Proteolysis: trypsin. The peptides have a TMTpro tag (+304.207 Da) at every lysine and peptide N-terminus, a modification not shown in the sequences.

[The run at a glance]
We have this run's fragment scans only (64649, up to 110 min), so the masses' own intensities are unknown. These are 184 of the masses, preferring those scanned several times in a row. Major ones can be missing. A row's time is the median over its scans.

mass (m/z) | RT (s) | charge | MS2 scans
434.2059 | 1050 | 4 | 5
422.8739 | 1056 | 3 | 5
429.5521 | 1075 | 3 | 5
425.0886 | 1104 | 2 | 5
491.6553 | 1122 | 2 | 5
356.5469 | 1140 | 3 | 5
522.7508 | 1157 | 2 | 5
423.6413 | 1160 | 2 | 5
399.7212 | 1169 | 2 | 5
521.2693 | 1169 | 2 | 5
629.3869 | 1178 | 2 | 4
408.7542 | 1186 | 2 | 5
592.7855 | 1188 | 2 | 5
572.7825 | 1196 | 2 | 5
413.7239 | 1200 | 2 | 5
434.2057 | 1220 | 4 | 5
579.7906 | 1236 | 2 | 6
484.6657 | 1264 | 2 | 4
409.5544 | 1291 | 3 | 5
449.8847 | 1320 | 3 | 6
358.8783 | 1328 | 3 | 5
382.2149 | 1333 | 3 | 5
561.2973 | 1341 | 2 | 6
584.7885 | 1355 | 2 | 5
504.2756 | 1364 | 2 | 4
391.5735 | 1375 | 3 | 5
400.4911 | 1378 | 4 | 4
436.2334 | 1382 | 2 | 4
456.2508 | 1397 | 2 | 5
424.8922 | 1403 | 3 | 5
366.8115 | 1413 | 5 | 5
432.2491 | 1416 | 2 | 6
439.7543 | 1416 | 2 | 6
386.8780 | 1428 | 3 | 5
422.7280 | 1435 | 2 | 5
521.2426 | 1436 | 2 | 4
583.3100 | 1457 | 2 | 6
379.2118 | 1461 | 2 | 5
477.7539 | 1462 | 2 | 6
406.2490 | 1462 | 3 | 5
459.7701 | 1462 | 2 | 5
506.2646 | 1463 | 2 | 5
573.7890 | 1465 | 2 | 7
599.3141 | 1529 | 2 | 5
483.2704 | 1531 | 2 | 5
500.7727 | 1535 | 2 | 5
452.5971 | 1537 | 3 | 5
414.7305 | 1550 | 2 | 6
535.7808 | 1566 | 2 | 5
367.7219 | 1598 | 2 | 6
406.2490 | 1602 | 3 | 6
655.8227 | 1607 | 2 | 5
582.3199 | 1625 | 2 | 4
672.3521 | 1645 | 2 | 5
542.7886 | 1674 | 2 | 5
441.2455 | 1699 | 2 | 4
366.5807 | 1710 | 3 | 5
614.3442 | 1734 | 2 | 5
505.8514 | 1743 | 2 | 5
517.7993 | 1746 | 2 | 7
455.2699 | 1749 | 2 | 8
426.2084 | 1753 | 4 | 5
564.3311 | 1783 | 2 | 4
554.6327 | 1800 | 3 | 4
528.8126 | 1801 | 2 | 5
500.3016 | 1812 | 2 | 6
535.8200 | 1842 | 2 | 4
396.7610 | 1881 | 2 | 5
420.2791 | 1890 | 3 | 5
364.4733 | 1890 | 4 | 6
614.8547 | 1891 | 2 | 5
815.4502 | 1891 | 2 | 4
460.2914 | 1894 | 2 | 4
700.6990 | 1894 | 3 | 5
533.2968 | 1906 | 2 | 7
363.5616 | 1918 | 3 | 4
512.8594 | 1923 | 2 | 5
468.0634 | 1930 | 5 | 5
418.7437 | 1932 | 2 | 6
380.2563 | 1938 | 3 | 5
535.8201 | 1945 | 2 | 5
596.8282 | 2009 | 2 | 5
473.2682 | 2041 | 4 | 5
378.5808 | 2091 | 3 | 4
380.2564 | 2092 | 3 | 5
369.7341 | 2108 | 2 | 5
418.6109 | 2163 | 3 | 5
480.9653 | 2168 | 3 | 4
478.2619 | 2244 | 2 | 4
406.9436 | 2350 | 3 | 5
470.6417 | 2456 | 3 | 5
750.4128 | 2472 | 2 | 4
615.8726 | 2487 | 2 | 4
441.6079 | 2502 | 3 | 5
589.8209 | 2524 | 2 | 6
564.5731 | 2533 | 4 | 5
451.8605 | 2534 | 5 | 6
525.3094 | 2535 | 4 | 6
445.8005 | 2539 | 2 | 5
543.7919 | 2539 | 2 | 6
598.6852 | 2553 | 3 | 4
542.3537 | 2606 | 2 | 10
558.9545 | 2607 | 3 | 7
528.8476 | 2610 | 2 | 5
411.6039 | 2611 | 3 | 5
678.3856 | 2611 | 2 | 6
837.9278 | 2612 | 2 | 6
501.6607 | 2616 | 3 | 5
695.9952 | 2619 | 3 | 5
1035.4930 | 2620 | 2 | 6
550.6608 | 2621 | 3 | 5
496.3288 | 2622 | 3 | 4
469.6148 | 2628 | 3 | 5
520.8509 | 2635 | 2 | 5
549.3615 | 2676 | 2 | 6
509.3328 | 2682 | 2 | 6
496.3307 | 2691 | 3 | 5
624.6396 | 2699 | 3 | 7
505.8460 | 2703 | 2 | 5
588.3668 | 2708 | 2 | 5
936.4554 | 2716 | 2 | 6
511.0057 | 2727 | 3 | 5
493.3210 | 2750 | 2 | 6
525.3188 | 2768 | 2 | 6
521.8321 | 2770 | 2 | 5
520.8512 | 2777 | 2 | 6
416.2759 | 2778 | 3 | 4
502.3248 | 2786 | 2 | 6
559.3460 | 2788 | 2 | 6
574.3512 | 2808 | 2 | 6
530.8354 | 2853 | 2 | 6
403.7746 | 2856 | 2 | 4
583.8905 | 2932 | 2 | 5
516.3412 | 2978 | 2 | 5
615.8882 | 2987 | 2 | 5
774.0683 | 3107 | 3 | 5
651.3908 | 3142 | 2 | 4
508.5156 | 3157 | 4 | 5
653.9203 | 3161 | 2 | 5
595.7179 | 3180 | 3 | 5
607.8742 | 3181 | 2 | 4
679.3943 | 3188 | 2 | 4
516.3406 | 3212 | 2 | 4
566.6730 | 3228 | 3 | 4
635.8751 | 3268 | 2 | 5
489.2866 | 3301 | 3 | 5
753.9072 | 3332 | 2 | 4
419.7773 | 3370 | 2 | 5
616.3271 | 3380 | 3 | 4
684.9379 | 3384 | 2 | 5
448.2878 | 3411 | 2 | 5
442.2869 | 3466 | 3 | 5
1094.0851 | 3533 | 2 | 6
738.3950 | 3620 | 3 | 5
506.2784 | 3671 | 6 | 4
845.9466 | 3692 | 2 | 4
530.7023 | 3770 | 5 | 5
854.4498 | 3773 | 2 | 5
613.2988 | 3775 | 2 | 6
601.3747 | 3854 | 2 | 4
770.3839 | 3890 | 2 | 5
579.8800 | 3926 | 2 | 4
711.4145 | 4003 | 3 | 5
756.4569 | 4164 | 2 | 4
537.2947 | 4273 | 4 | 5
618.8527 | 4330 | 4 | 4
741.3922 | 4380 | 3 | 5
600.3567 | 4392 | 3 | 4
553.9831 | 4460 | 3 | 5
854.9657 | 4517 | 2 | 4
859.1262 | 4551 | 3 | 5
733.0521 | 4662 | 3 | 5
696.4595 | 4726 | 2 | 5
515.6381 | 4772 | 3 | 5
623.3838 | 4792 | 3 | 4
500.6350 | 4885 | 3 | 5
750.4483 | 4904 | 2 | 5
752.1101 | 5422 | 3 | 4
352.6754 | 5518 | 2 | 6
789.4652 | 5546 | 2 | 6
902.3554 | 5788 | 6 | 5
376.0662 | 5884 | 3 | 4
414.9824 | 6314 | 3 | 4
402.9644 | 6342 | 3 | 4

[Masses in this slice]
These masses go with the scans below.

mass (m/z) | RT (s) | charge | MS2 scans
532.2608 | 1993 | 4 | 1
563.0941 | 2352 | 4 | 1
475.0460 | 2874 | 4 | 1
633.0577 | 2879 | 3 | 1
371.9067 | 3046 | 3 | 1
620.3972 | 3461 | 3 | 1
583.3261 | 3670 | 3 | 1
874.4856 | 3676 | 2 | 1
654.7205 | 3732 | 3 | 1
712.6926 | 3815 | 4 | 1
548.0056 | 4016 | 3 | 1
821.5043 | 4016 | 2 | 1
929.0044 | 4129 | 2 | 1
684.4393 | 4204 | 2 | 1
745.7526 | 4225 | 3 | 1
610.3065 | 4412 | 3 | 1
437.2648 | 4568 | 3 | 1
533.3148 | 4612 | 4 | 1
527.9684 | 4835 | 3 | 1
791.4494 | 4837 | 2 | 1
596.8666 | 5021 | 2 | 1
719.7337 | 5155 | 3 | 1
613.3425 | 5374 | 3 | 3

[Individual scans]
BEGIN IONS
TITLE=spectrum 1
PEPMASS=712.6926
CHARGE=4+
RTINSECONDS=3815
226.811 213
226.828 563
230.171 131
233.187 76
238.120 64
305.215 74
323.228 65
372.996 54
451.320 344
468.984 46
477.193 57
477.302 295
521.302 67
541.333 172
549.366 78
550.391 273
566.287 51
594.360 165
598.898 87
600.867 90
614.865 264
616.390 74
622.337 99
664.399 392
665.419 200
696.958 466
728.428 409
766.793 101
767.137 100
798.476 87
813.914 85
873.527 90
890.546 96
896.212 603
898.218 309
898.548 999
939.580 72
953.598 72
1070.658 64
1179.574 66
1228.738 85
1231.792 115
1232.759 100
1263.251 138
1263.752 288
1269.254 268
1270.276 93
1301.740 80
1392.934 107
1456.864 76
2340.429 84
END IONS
Call: TKDQFVQPVVKDVK - 0.99
Peak labels: whole tag = 305.215 | y_1 = 451.320 | b_3^2 = 477.302 | b_4^2 = 541.333 | y_4^2 = 549.366 | y_2 = 550.391 | y_5^2 = 598.898 | b_5^2 = 614.865 | b_6^2 = 664.399 | y_3 = 665.419 | y_7^2 = 696.958 | b_7^2 = 728.428 | b_12^3 = 766.793 | y_11-NH3^2 = 939.580 | b_3 = 953.598 | b_5 = 1228.738 | y_7 = 1392.934

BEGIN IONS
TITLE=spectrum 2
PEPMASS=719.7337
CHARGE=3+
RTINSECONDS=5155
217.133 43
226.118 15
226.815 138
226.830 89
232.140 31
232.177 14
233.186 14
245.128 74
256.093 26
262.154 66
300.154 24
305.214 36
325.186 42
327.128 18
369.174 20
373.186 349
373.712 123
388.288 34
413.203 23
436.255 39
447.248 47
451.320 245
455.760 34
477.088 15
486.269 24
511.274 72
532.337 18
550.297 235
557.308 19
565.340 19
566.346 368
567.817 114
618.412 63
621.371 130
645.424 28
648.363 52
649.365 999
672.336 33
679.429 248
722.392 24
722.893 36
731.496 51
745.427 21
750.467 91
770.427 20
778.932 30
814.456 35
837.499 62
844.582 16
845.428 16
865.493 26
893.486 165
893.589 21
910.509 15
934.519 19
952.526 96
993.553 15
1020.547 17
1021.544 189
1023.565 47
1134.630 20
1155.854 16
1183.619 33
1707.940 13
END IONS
Call: MNVPFQLADSALDK - 0.99
Peak labels: PF-CO internal = 217.133 | PF internal = 245.128 | LAD internal = 300.154 | whole tag = 305.214 | PFQ internal = 373.186 | b_1 = 436.255 | y_1 = 451.320 | PFQL internal = 486.269 | b_2 = 550.297 | PFQLA internal = 557.308 | y_2 = 566.346 | a_3 = 621.371 | b_3 = 649.365 | PFQLAD internal = 672.336 | y_3 = 679.429 | y_4 = 750.467 | y_5 = 837.499 | a_5 = 865.493 | b_5 = 893.486 | y_6-H2O = 934.519 | y_6 = 952.526 | a_6 = 993.553 | b_6 = 1021.544 | y_7 = 1023.565 | b_7 = 1134.630

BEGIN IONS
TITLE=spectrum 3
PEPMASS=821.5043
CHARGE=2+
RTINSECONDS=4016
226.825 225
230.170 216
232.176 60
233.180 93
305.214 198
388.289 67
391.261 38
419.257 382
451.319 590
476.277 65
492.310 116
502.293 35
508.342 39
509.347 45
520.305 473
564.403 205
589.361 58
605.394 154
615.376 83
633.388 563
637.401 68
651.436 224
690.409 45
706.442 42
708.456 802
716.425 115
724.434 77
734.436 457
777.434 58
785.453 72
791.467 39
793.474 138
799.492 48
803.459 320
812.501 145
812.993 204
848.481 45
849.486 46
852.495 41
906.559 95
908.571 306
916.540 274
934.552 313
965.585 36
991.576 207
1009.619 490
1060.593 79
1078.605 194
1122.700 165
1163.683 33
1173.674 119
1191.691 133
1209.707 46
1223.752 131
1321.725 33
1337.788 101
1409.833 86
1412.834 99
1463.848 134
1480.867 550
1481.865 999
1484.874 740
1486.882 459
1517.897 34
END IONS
Call: NTITSIGSLK - 0.99
Peak labels: whole tag = 305.214 | a_1 = 391.261 | b_1 = 419.257 | y_1 = 451.319 | a_2 = 492.310 | b_2-H2O = 502.293 | b_2 = 520.305 | y_2 = 564.403 | a_3 = 605.394 | b_3-H2O = 615.376 | b_3 = 633.388 | y_3 = 651.436 | a_4 = 706.442 | y_4 = 708.456 | b_4-H2O = 716.425 | b_4 = 734.436 | b_5-H2O = 803.459 | parent-H2O^2 = 812.501 | parent-NH3^2 = 812.993 | a_6 = 906.559 | y_6 = 908.571 | b_6-H2O = 916.540 | b_6 = 934.552 | b_7 = 991.576 | y_7 = 1009.619 | b_8-H2O = 1060.593 | b_8 = 1078.605 | y_8 = 1122.700 | b_9-H2O = 1173.674 | b_9 = 1191.691 | y_9 = 1223.752

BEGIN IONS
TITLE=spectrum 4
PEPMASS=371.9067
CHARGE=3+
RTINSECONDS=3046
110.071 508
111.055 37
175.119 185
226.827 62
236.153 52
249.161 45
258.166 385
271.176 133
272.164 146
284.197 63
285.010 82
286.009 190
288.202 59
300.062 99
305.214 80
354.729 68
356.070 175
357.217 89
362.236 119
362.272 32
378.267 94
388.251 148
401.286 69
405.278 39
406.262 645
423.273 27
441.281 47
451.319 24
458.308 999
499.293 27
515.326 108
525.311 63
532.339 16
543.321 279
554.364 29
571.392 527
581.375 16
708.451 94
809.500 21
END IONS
Call: THLGLLR - 0.99
Peak labels: Imm-H = 110.071 | y_1 = 175.119 | y_2-NH3 = 271.176 | b_2^2 = 272.164 | LGL internal = 284.197 | y_2 = 288.202 | whole tag = 305.214 | y_6^2 = 354.729 | b_4^2 = 357.217 | a_1 = 378.267 | y_3 = 401.286 | b_1 = 406.262 | y_4-NH3 = 441.281 | y_4 = 458.308 | a_2 = 515.326 | b_2-H2O = 525.311 | b_2 = 543.321 | y_5-NH3 = 554.364 | y_5 = 571.392 | y_6 = 708.451

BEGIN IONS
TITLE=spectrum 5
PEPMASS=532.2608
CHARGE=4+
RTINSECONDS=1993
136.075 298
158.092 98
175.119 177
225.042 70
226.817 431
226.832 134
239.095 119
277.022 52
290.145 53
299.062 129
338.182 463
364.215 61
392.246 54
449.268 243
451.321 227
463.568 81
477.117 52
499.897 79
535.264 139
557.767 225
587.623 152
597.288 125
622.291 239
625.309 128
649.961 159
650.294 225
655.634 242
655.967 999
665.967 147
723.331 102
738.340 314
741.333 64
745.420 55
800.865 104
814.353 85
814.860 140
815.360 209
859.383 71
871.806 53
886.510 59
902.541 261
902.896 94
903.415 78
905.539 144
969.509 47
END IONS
Call: SGYRDEGYRPSSEYR - 0.99
Peak labels: Imm-Y = 136.075 | y_1-NH3 = 158.092 | y_1 = 175.119 | y_2 = 338.182 | b_1 = 392.246 | b_2 = 449.268 | b_9^3 = 463.568 | b_7^2 = 535.264 | y_9^2 = 557.767 | y_10^2 = 622.291 | y_6 = 738.340 | y_14-NH3^2 = 859.383

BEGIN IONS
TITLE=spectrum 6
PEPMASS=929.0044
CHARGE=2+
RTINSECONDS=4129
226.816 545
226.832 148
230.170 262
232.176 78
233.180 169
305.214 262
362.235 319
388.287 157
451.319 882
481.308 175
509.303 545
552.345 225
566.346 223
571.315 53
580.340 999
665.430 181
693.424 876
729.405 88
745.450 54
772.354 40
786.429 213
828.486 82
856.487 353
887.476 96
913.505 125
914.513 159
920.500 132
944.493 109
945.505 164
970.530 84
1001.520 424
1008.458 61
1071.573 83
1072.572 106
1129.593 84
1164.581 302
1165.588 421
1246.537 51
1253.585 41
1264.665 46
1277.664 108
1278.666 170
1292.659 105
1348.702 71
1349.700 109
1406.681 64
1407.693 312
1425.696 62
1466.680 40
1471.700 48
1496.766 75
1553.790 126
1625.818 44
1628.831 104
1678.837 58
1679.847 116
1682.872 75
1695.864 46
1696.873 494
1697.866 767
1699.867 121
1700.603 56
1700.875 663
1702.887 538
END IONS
Call: GFAIYGGTGYDK - 0.99
Peak labels: whole tag = 305.214 | b_1 = 362.235 | y_1 = 451.319 | a_2 = 481.308 | b_2 = 509.303 | a_3 = 552.345 | y_2 = 566.346 | b_3 = 580.340 | a_4 = 665.430 | b_4 = 693.424 | y_3 = 729.405 | y_4 = 786.429 | a_5 = 828.486 | b_5 = 856.487 | y_5 = 887.476 | b_6 = 913.505 | y_6 = 944.493 | b_7 = 970.530 | y_7 = 1001.520 | b_8 = 1071.573 | b_8 iso1 = 1072.572 | y_8 = 1164.581 | y_8 iso1 = 1165.588 | y_9 = 1277.664 | y_10 = 1348.702 | y_10 iso1 = 1349.700 | b_11 = 1406.681

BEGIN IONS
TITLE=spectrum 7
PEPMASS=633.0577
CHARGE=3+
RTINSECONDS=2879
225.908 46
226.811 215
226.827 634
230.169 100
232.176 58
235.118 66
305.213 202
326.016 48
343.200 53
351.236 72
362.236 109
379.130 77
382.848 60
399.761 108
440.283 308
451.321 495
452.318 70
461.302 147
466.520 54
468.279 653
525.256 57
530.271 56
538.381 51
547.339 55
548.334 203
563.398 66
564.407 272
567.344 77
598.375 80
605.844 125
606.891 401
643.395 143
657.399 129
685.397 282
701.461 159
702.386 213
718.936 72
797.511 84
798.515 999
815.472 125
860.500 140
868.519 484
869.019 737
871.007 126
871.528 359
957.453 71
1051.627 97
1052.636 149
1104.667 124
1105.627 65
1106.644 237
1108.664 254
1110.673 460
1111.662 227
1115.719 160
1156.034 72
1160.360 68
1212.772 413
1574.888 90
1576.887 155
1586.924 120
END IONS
Call: GVSHPPINALKR - 0.98
Peak labels: whole tag = 305.213 | b_4^2 = 343.200 | b_1 = 362.236 | b_2 = 461.302 | b_3 = 548.334 | y_8-NH3^2 = 598.375 | y_8^2 = 606.891 | a_4 = 657.399 | b_4 = 685.397 | y_10^2 = 718.936 | y_7 = 1115.719 | y_8 = 1212.772

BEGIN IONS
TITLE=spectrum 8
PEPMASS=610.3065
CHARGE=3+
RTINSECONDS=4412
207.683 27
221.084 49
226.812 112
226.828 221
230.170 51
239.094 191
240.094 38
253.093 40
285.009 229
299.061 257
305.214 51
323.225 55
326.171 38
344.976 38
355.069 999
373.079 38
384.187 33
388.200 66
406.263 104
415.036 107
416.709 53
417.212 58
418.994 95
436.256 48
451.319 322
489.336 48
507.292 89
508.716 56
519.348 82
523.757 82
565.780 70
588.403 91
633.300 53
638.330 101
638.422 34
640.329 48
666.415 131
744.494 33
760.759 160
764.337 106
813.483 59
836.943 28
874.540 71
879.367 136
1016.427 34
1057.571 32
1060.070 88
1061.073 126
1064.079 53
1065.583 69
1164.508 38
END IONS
Call: TIFFHDMTMPER - 0.99
Peak labels: whole tag = 305.214 | y_3-NH3 = 384.187 | b_1 = 406.263 | y_8^2 = 508.716 | b_2 = 519.348 | y_5 = 633.300 | a_3 = 638.422 | b_8-H2O^2 = 640.329 | b_3 = 666.415 | y_6 = 764.337 | b_4 = 813.483 | y_7 = 879.367 | y_8 = 1016.427 | b_6 = 1065.583

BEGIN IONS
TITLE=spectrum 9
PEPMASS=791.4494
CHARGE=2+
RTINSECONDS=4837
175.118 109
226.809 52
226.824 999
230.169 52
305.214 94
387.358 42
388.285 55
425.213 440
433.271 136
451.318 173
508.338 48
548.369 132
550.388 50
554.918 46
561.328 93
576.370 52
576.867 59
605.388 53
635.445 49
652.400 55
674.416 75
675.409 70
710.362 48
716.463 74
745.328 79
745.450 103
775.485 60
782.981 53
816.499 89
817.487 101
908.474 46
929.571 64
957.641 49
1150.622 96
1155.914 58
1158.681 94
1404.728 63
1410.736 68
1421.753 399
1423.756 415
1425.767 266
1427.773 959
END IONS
Call: QQLAALIDSYR - 0.99
Peak labels: y_1 = 175.118 | whole tag = 305.214 | y_3 = 425.213 | b_1 = 433.271 | b_2 = 561.328 | b_3 = 674.416 | b_4 = 745.450 | y_8 = 908.474 | b_6 = 929.571

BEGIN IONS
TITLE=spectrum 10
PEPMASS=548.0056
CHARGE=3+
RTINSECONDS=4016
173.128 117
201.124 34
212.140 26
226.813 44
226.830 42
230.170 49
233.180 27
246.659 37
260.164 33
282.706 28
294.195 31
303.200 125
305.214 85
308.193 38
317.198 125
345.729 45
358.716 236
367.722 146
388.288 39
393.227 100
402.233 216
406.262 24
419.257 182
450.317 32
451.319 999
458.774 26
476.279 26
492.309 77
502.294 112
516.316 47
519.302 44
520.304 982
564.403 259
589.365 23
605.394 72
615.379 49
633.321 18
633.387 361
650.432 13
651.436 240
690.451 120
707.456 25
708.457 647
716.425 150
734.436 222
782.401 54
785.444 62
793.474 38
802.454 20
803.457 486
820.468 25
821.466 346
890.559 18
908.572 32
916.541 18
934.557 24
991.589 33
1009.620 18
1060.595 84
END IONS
Same neutral mass as scan 3, at another charge and at about the same time. Recurring here: scan 3's b_4, b_6, y_1, y_2, y_3, y_4, y_6 and y_7.
Call: NTITSIGSLK - 0.99
Peak labels: SI-CO internal = 173.128 | SI internal = 201.124 | y_2^2 = 282.706 | whole tag = 305.214 | y_4-H2O^2 = 345.729 | b_1 = 419.257 | y_1 = 451.319 | a_2 = 492.309 | b_2-H2O = 502.294 | b_2 = 520.304 | y_2 = 564.403 | a_3 = 605.394 | b_3-H2O = 615.379 | b_3 = 633.387 | y_3 = 651.436 | y_4-H2O = 690.451 | y_4 = 708.457 | b_4-H2O = 716.425 | b_4 = 734.436 | a_5 = 793.474 | b_5-H2O = 803.457 | b_5 = 821.466 | y_6-H2O = 890.559 | y_6 = 908.572 | b_6-H2O = 916.541 | b_6 = 934.557 | y_7 = 1009.620 | b_8-H2O = 1060.595

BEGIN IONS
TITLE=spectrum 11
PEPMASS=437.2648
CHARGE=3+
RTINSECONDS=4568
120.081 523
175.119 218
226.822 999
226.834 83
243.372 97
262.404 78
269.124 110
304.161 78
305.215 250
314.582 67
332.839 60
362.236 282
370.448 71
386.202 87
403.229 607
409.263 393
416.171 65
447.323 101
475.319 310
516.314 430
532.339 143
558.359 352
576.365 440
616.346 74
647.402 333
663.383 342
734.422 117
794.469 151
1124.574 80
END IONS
Call: GITAFIVER - 0.99
Peak labels: Imm-F = 120.081 | y_1 = 175.119 | y_2 = 304.161 | whole tag = 305.215 | b_1 = 362.236 | y_3-NH3 = 386.202 | y_3 = 403.229 | a_2 = 447.323 | b_2 = 475.319 | y_4 = 516.314 | b_3-H2O = 558.359 | b_3 = 576.365 | b_4 = 647.402 | y_5 = 663.383 | y_6 = 734.422 | b_5 = 794.469

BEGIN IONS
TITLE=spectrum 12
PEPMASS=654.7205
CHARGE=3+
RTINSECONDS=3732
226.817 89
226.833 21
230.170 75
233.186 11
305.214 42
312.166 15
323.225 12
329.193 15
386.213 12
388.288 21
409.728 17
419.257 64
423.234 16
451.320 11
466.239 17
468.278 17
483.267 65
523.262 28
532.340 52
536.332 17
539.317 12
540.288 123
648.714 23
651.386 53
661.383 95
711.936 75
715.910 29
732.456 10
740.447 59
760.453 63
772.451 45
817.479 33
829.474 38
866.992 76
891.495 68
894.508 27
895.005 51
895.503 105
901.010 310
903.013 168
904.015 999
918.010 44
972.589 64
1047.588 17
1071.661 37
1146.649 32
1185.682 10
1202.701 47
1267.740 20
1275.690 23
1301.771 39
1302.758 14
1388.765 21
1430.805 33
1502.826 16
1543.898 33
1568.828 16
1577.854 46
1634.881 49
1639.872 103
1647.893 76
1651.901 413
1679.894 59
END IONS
Call: NLEVMVKGPGPGR - 0.99
Peak labels: whole tag = 305.214 | y_3-NH3 = 312.166 | y_3 = 329.193 | y_4 = 386.213 | b_1 = 419.257 | y_5-NH3 = 466.239 | y_5 = 483.267 | y_6-NH3 = 523.262 | b_2 = 532.340 | y_8^2 = 536.332 | y_6 = 540.288 | parent-H2O^3 = 648.714 | y_10^2 = 651.386 | b_3 = 661.383 | b_7^2 = 711.936 | y_11^2 = 715.910 | a_4 = 732.456 | b_8^2 = 740.447 | b_4 = 760.453 | y_12^2 = 772.451 | b_10^2 = 817.479 | b_5 = 891.495 | y_7 = 972.589 | y_8 = 1071.661 | y_9-NH3 = 1185.682 | y_9 = 1202.701 | y_10 = 1301.771 | y_11 = 1430.805 | y_12 = 1543.898

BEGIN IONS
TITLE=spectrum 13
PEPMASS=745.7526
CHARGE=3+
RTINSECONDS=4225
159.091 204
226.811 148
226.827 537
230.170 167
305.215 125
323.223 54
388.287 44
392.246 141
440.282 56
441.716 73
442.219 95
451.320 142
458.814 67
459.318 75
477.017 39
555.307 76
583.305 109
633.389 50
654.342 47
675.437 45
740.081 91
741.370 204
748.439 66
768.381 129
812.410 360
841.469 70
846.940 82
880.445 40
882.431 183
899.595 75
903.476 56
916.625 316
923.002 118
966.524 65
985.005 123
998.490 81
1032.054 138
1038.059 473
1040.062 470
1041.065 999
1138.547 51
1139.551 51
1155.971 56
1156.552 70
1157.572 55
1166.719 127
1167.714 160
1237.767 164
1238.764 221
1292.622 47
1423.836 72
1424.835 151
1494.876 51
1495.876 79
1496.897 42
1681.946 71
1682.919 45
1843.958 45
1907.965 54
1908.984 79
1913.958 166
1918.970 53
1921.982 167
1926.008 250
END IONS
Call: SYGEAWASYPVLKR - 0.99
Peak labels: Imm-W = 159.091 | whole tag = 305.215 | b_1 = 392.246 | y_5^2 = 458.814 | y_5^2 iso1 = 459.318 | b_2 = 555.307 | parent-NH3^3 = 740.081 | b_4 = 741.370 | b_5 = 812.410 | y_5-NH3 = 899.595 | y_5 = 916.625 | b_6 = 998.490 | b_8-H2O = 1138.547 | b_8-H2O iso1 = 1139.551 | b_8 = 1156.552 | y_7 = 1166.719 | y_7 iso1 = 1167.714 | y_8 = 1237.767 | y_8 iso1 = 1238.764 | y_9 = 1423.836 | y_10 = 1494.876 | y_10 iso1 = 1495.876

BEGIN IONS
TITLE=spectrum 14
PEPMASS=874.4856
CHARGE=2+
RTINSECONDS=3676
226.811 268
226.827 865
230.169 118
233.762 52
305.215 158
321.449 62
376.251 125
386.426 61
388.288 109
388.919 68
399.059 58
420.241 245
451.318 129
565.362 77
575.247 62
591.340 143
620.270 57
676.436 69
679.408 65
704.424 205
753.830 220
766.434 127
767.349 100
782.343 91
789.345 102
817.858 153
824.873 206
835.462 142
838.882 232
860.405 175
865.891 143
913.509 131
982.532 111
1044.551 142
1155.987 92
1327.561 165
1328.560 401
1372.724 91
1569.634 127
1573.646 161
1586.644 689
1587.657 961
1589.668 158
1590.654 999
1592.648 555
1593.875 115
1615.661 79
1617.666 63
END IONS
Call: AGGTIMFSNNK - 0.99
Peak labels: whole tag = 305.215 | b_1 = 376.251 | y_1 = 451.318 | y_2 = 565.362 | b_4 = 591.340 | y_3 = 679.408 | b_5 = 704.424 | y_4 = 766.434 | b_6 = 835.462 | y_5 = 913.509 | b_7 = 982.532 | y_6 = 1044.551 | y_10 = 1372.724

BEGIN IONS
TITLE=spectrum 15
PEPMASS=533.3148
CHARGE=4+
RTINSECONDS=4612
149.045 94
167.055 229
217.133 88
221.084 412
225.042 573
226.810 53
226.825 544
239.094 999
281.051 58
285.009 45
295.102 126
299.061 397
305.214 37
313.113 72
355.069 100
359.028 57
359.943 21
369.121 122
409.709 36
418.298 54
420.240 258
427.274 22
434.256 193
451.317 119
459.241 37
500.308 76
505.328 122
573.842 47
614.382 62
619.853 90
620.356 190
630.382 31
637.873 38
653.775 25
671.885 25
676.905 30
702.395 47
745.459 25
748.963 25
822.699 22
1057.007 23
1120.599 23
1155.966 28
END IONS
Call: DKFFQELYK - 0.90
Peak labels: whole tag = 305.214 | b_1 = 420.240 | y_1 = 451.317 | b_3^2 = 500.308 | b_4^2 = 573.842 | y_2 = 614.382 | b_5^2 = 637.873 | b_6^2 = 702.395

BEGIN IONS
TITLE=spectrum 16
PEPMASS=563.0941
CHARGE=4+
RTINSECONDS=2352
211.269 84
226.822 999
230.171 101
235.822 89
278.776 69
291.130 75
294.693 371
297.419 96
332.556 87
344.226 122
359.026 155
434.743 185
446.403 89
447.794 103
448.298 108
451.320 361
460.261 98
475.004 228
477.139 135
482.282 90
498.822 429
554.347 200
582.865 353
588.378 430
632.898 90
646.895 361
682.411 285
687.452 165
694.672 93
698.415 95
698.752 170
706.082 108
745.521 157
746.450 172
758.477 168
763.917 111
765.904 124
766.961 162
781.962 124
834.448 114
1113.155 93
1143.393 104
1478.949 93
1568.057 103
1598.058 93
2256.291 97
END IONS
Call: KSATPAQAQAVHK - 0.99
Peak labels: y_2^2 = 294.693 | y_3^2 = 344.226 | b_3^2 = 448.298 | y_1 = 451.320 | b_4^2 = 498.822 | b_6^2 = 582.865 | y_2 = 588.378 | b_7^2 = 646.895 | b_8^2 = 682.411 | y_3 = 687.452 | b_9^2 = 746.450 | y_4 = 758.477 | b_10^2 = 781.962

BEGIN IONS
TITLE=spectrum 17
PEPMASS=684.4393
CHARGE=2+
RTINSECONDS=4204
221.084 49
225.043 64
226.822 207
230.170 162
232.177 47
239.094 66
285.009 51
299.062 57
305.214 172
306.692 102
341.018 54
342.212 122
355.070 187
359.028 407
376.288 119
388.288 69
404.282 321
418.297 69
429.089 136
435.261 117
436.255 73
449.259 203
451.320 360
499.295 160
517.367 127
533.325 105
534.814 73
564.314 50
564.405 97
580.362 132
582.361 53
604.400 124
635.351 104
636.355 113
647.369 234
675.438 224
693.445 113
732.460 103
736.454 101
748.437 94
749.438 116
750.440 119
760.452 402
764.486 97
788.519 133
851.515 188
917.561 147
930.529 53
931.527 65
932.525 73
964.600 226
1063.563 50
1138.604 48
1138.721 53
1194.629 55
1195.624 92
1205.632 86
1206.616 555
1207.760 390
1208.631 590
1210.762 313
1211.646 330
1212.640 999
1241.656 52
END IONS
Call: VLSAIEK - 0.90
Peak labels: whole tag = 305.214 | a_1 = 376.288 | b_1 = 404.282 | y_1 = 451.320 | b_2 = 517.367 | y_2 = 580.362 | b_3 = 604.400 | b_4 = 675.438 | y_3 = 693.445 | y_4 = 764.486 | b_5 = 788.519 | y_5 = 851.515 | b_6 = 917.561 | y_6 = 964.600

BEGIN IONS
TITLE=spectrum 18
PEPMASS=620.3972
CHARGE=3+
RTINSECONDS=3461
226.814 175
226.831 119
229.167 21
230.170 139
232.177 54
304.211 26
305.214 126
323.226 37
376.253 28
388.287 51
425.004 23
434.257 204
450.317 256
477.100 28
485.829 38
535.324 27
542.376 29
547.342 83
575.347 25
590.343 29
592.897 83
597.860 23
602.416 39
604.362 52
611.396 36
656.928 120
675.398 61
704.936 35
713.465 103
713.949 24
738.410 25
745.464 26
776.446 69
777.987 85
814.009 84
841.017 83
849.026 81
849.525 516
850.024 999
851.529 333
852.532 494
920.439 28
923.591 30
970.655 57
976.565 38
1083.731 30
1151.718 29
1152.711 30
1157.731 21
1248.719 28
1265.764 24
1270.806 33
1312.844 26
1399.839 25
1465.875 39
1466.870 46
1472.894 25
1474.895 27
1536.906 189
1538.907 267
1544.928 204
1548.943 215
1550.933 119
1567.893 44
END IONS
Call: ELGATLSKK - 0.50; else EIGATLSKK - 0.50
Leucine and isoleucine cannot be told apart here.
Peak labels for the first candidate: whole tag = 305.214 | b_1 = 434.257 | y_3^2 = 485.829 | y_4^2 = 542.376 | b_2 = 547.342 | y_5^2 = 592.897 | b_3 = 604.362 | y_7^2 = 656.928 | b_4 = 675.398 | b_8^2 = 704.936 | y_8^2 = 713.465 | b_5 = 776.446 | y_3 = 970.655 | b_7 = 976.565 | y_4 = 1083.731 | y_7 = 1312.844

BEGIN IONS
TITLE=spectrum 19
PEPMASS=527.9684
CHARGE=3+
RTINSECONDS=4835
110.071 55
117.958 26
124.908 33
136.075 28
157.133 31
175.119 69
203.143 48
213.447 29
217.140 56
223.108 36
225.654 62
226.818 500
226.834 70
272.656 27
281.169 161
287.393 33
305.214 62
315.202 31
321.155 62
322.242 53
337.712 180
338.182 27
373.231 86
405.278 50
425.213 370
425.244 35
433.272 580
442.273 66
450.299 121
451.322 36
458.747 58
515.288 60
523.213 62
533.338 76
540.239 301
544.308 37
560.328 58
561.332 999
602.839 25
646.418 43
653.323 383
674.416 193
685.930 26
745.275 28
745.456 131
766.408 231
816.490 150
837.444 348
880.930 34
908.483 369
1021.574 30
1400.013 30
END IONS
Same neutral mass as scan 9, at another charge and at about the same time. Recurring here: scan 9's b_1, b_2, b_3, b_4, y_1, y_3 and y_8.
Call: QQLAALIDSYR - 0.99
Peak labels: Imm-Y = 136.075 | y_1 = 175.119 | whole tag = 305.214 | y_2-NH3 = 321.155 | y_2 = 338.182 | a_1 = 405.278 | y_3 = 425.213 | b_1 = 433.272 | y_4-NH3 = 523.213 | a_2 = 533.338 | y_4 = 540.239 | b_2-NH3 = 544.308 | b_2 = 561.332 | a_3 = 646.418 | y_5 = 653.323 | b_3 = 674.416 | b_4 = 745.456 | y_6 = 766.408 | b_5 = 816.490 | y_7 = 837.444 | y_8 = 908.483 | y_9 = 1021.574

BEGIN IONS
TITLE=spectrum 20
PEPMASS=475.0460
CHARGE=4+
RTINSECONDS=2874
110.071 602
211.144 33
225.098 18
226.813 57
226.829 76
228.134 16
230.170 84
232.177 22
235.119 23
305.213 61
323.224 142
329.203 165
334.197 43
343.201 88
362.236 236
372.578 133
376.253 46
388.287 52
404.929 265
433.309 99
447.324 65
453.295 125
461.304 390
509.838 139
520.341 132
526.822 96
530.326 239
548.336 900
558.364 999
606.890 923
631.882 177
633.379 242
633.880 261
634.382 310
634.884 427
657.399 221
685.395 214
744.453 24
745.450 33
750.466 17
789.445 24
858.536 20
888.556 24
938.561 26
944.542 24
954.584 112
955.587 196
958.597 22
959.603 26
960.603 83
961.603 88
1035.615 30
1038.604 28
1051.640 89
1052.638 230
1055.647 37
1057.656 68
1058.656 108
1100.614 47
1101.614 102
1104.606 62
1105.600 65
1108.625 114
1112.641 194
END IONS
The same neutral mass as scan 7, at another charge and at about the same time. The peaks in common include scan 7's b_1, b_2, b_3, b_4, b_4^2 and y_8^2.
Call: GVSHPPINALKR - 0.99
Peak labels: Imm-H = 110.071 | PI internal = 211.144 | SH internal = 225.098 | IN internal = 228.134 | HP internal = 235.119 | whole tag = 305.213 | b_4-H2O^2 = 334.197 | b_4^2 = 343.201 | b_1 = 362.236 | y_7^3 = 372.578 | y_8^3 = 404.929 | a_2 = 433.309 | y_5^2 = 453.295 | b_2 = 461.304 | y_6^2 = 509.838 | a_3 = 520.341 | b_3-H2O = 530.326 | b_3 = 548.336 | y_7^2 = 558.364 | y_8^2 = 606.890 | a_4 = 657.399 | b_4 = 685.395 | y_5-NH3 = 888.556

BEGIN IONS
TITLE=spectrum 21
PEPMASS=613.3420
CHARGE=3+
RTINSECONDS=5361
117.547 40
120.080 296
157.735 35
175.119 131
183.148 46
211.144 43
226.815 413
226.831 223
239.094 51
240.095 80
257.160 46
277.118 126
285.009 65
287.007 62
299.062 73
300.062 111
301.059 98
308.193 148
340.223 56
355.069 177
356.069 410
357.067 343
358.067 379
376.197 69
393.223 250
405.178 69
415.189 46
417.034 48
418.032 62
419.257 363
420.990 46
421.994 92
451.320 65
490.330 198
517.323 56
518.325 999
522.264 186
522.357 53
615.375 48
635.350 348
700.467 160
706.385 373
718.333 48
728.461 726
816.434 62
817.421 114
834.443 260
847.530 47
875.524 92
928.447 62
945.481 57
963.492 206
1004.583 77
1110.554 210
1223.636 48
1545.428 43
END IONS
Call: NVPLFEQALEFAR - 0.99
Peak labels: Imm-F = 120.080 | y_1 = 175.119 | PL-CO internal = 183.148 | PL internal = 211.144 | FE internal = 277.118 | y_3-NH3 = 376.197 | y_3 = 393.223 | FEQ internal = 405.178 | b_1 = 419.257 | a_2 = 490.330 | b_2 = 518.325 | y_4 = 522.264 | b_3 = 615.375 | y_5 = 635.350 | a_4 = 700.467 | y_6 = 706.385 | b_4 = 728.461 | y_7-H2O = 816.434 | y_7-NH3 = 817.421 | y_7 = 834.443 | a_5 = 847.530 | b_5 = 875.524 | y_8-H2O = 945.481 | y_8 = 963.492 | y_9 = 1110.554 | y_10 = 1223.636

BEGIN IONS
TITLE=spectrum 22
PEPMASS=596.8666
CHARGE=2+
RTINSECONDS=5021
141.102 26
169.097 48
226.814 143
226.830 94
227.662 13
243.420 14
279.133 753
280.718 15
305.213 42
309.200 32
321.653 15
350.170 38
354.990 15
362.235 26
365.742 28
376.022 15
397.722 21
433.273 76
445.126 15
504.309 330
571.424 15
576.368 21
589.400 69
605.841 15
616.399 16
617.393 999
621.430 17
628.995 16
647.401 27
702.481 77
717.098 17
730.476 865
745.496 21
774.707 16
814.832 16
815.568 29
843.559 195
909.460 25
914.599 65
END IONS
Call: GAALIIAPY - 0.99
Peak labels: AP-CO internal = 141.102 | AP internal = 169.097 | y_2 = 279.133 | whole tag = 305.213 | y_3 = 350.170 | b_1 = 362.235 | b_2 = 433.273 | b_3 = 504.309 | a_4 = 589.400 | b_4 = 617.393 | a_5 = 702.481 | b_5 = 730.476 | a_6 = 815.568 | b_6 = 843.559 | b_7 = 914.599

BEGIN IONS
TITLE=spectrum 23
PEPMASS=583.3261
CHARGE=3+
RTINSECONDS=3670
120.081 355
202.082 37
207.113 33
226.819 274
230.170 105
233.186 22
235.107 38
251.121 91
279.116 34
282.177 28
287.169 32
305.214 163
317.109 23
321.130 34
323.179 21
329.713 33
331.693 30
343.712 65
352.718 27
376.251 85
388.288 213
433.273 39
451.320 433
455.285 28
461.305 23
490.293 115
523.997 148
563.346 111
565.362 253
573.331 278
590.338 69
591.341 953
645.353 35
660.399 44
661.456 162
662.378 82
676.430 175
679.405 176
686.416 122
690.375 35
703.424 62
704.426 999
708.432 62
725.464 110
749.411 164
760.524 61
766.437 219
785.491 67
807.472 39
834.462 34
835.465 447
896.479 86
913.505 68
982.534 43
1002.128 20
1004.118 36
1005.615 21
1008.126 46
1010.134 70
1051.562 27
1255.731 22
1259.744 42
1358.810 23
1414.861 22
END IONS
The same neutral mass as scan 14, in a different charge state and at about the same time. Recurring here: that scan's b_5, b_6, b_7, y_1, y_2, y_3, y_4 and y_5.
Call: AGGTIMFSNNK - 0.99
Peak labels: Imm-F = 120.081 | SN internal = 202.082 | FS-CO internal = 207.113 | FS internal = 235.107 | MF-CO internal = 251.121 | MF internal = 279.116 | whole tag = 305.214 | y_3-NH3^2 = 331.693 | b_1 = 376.251 | b_2 = 433.273 | y_1 = 451.320 | b_3 = 490.293 | a_4 = 563.346 | y_2 = 565.362 | b_4-H2O = 573.331 | b_4 = 591.341 | y_3-NH3 = 662.378 | a_5 = 676.430 | y_3 = 679.405 | b_5-H2O = 686.416 | b_5 = 704.426 | y_4-NH3 = 749.411 | y_4 = 766.437 | a_6 = 807.472 | b_6 = 835.465 | y_5-NH3 = 896.479 | y_5 = 913.505 | b_7 = 982.534 | b_8-H2O = 1051.562

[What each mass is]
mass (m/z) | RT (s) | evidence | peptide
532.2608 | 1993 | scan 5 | SGYRDEGYRPSSEYR
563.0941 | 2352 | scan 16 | KSATPAQAQAVHK
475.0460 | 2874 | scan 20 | GVSHPPINALKR
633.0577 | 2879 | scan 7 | GVSHPPINALKR
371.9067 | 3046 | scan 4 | THLGLLR
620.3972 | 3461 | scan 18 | ELGATLSKK (I or L uncertain)
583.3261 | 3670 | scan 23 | AGGTIMFSNNK
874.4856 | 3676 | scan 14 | AGGTIMFSNNK
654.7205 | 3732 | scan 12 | NLEVMVKGPGPGR
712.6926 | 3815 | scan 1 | TKDQFVQPVVKDVK
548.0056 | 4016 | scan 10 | NTITSIGSLK
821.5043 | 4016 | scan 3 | NTITSIGSLK
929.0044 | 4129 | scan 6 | GFAIYGGTGYDK
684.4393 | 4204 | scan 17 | VLSAIEK
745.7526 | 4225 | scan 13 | SYGEAWASYPVLKR
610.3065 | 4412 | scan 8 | TIFFHDMTMPER
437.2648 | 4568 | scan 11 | GITAFIVER
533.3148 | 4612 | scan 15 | DKFFQELYK
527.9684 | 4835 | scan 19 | QQLAALIDSYR
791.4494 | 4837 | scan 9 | QQLAALIDSYR
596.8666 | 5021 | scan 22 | GAALIIAPY
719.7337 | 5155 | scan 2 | MNVPFQLADSALDK
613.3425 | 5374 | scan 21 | NVPLFEQALEFAR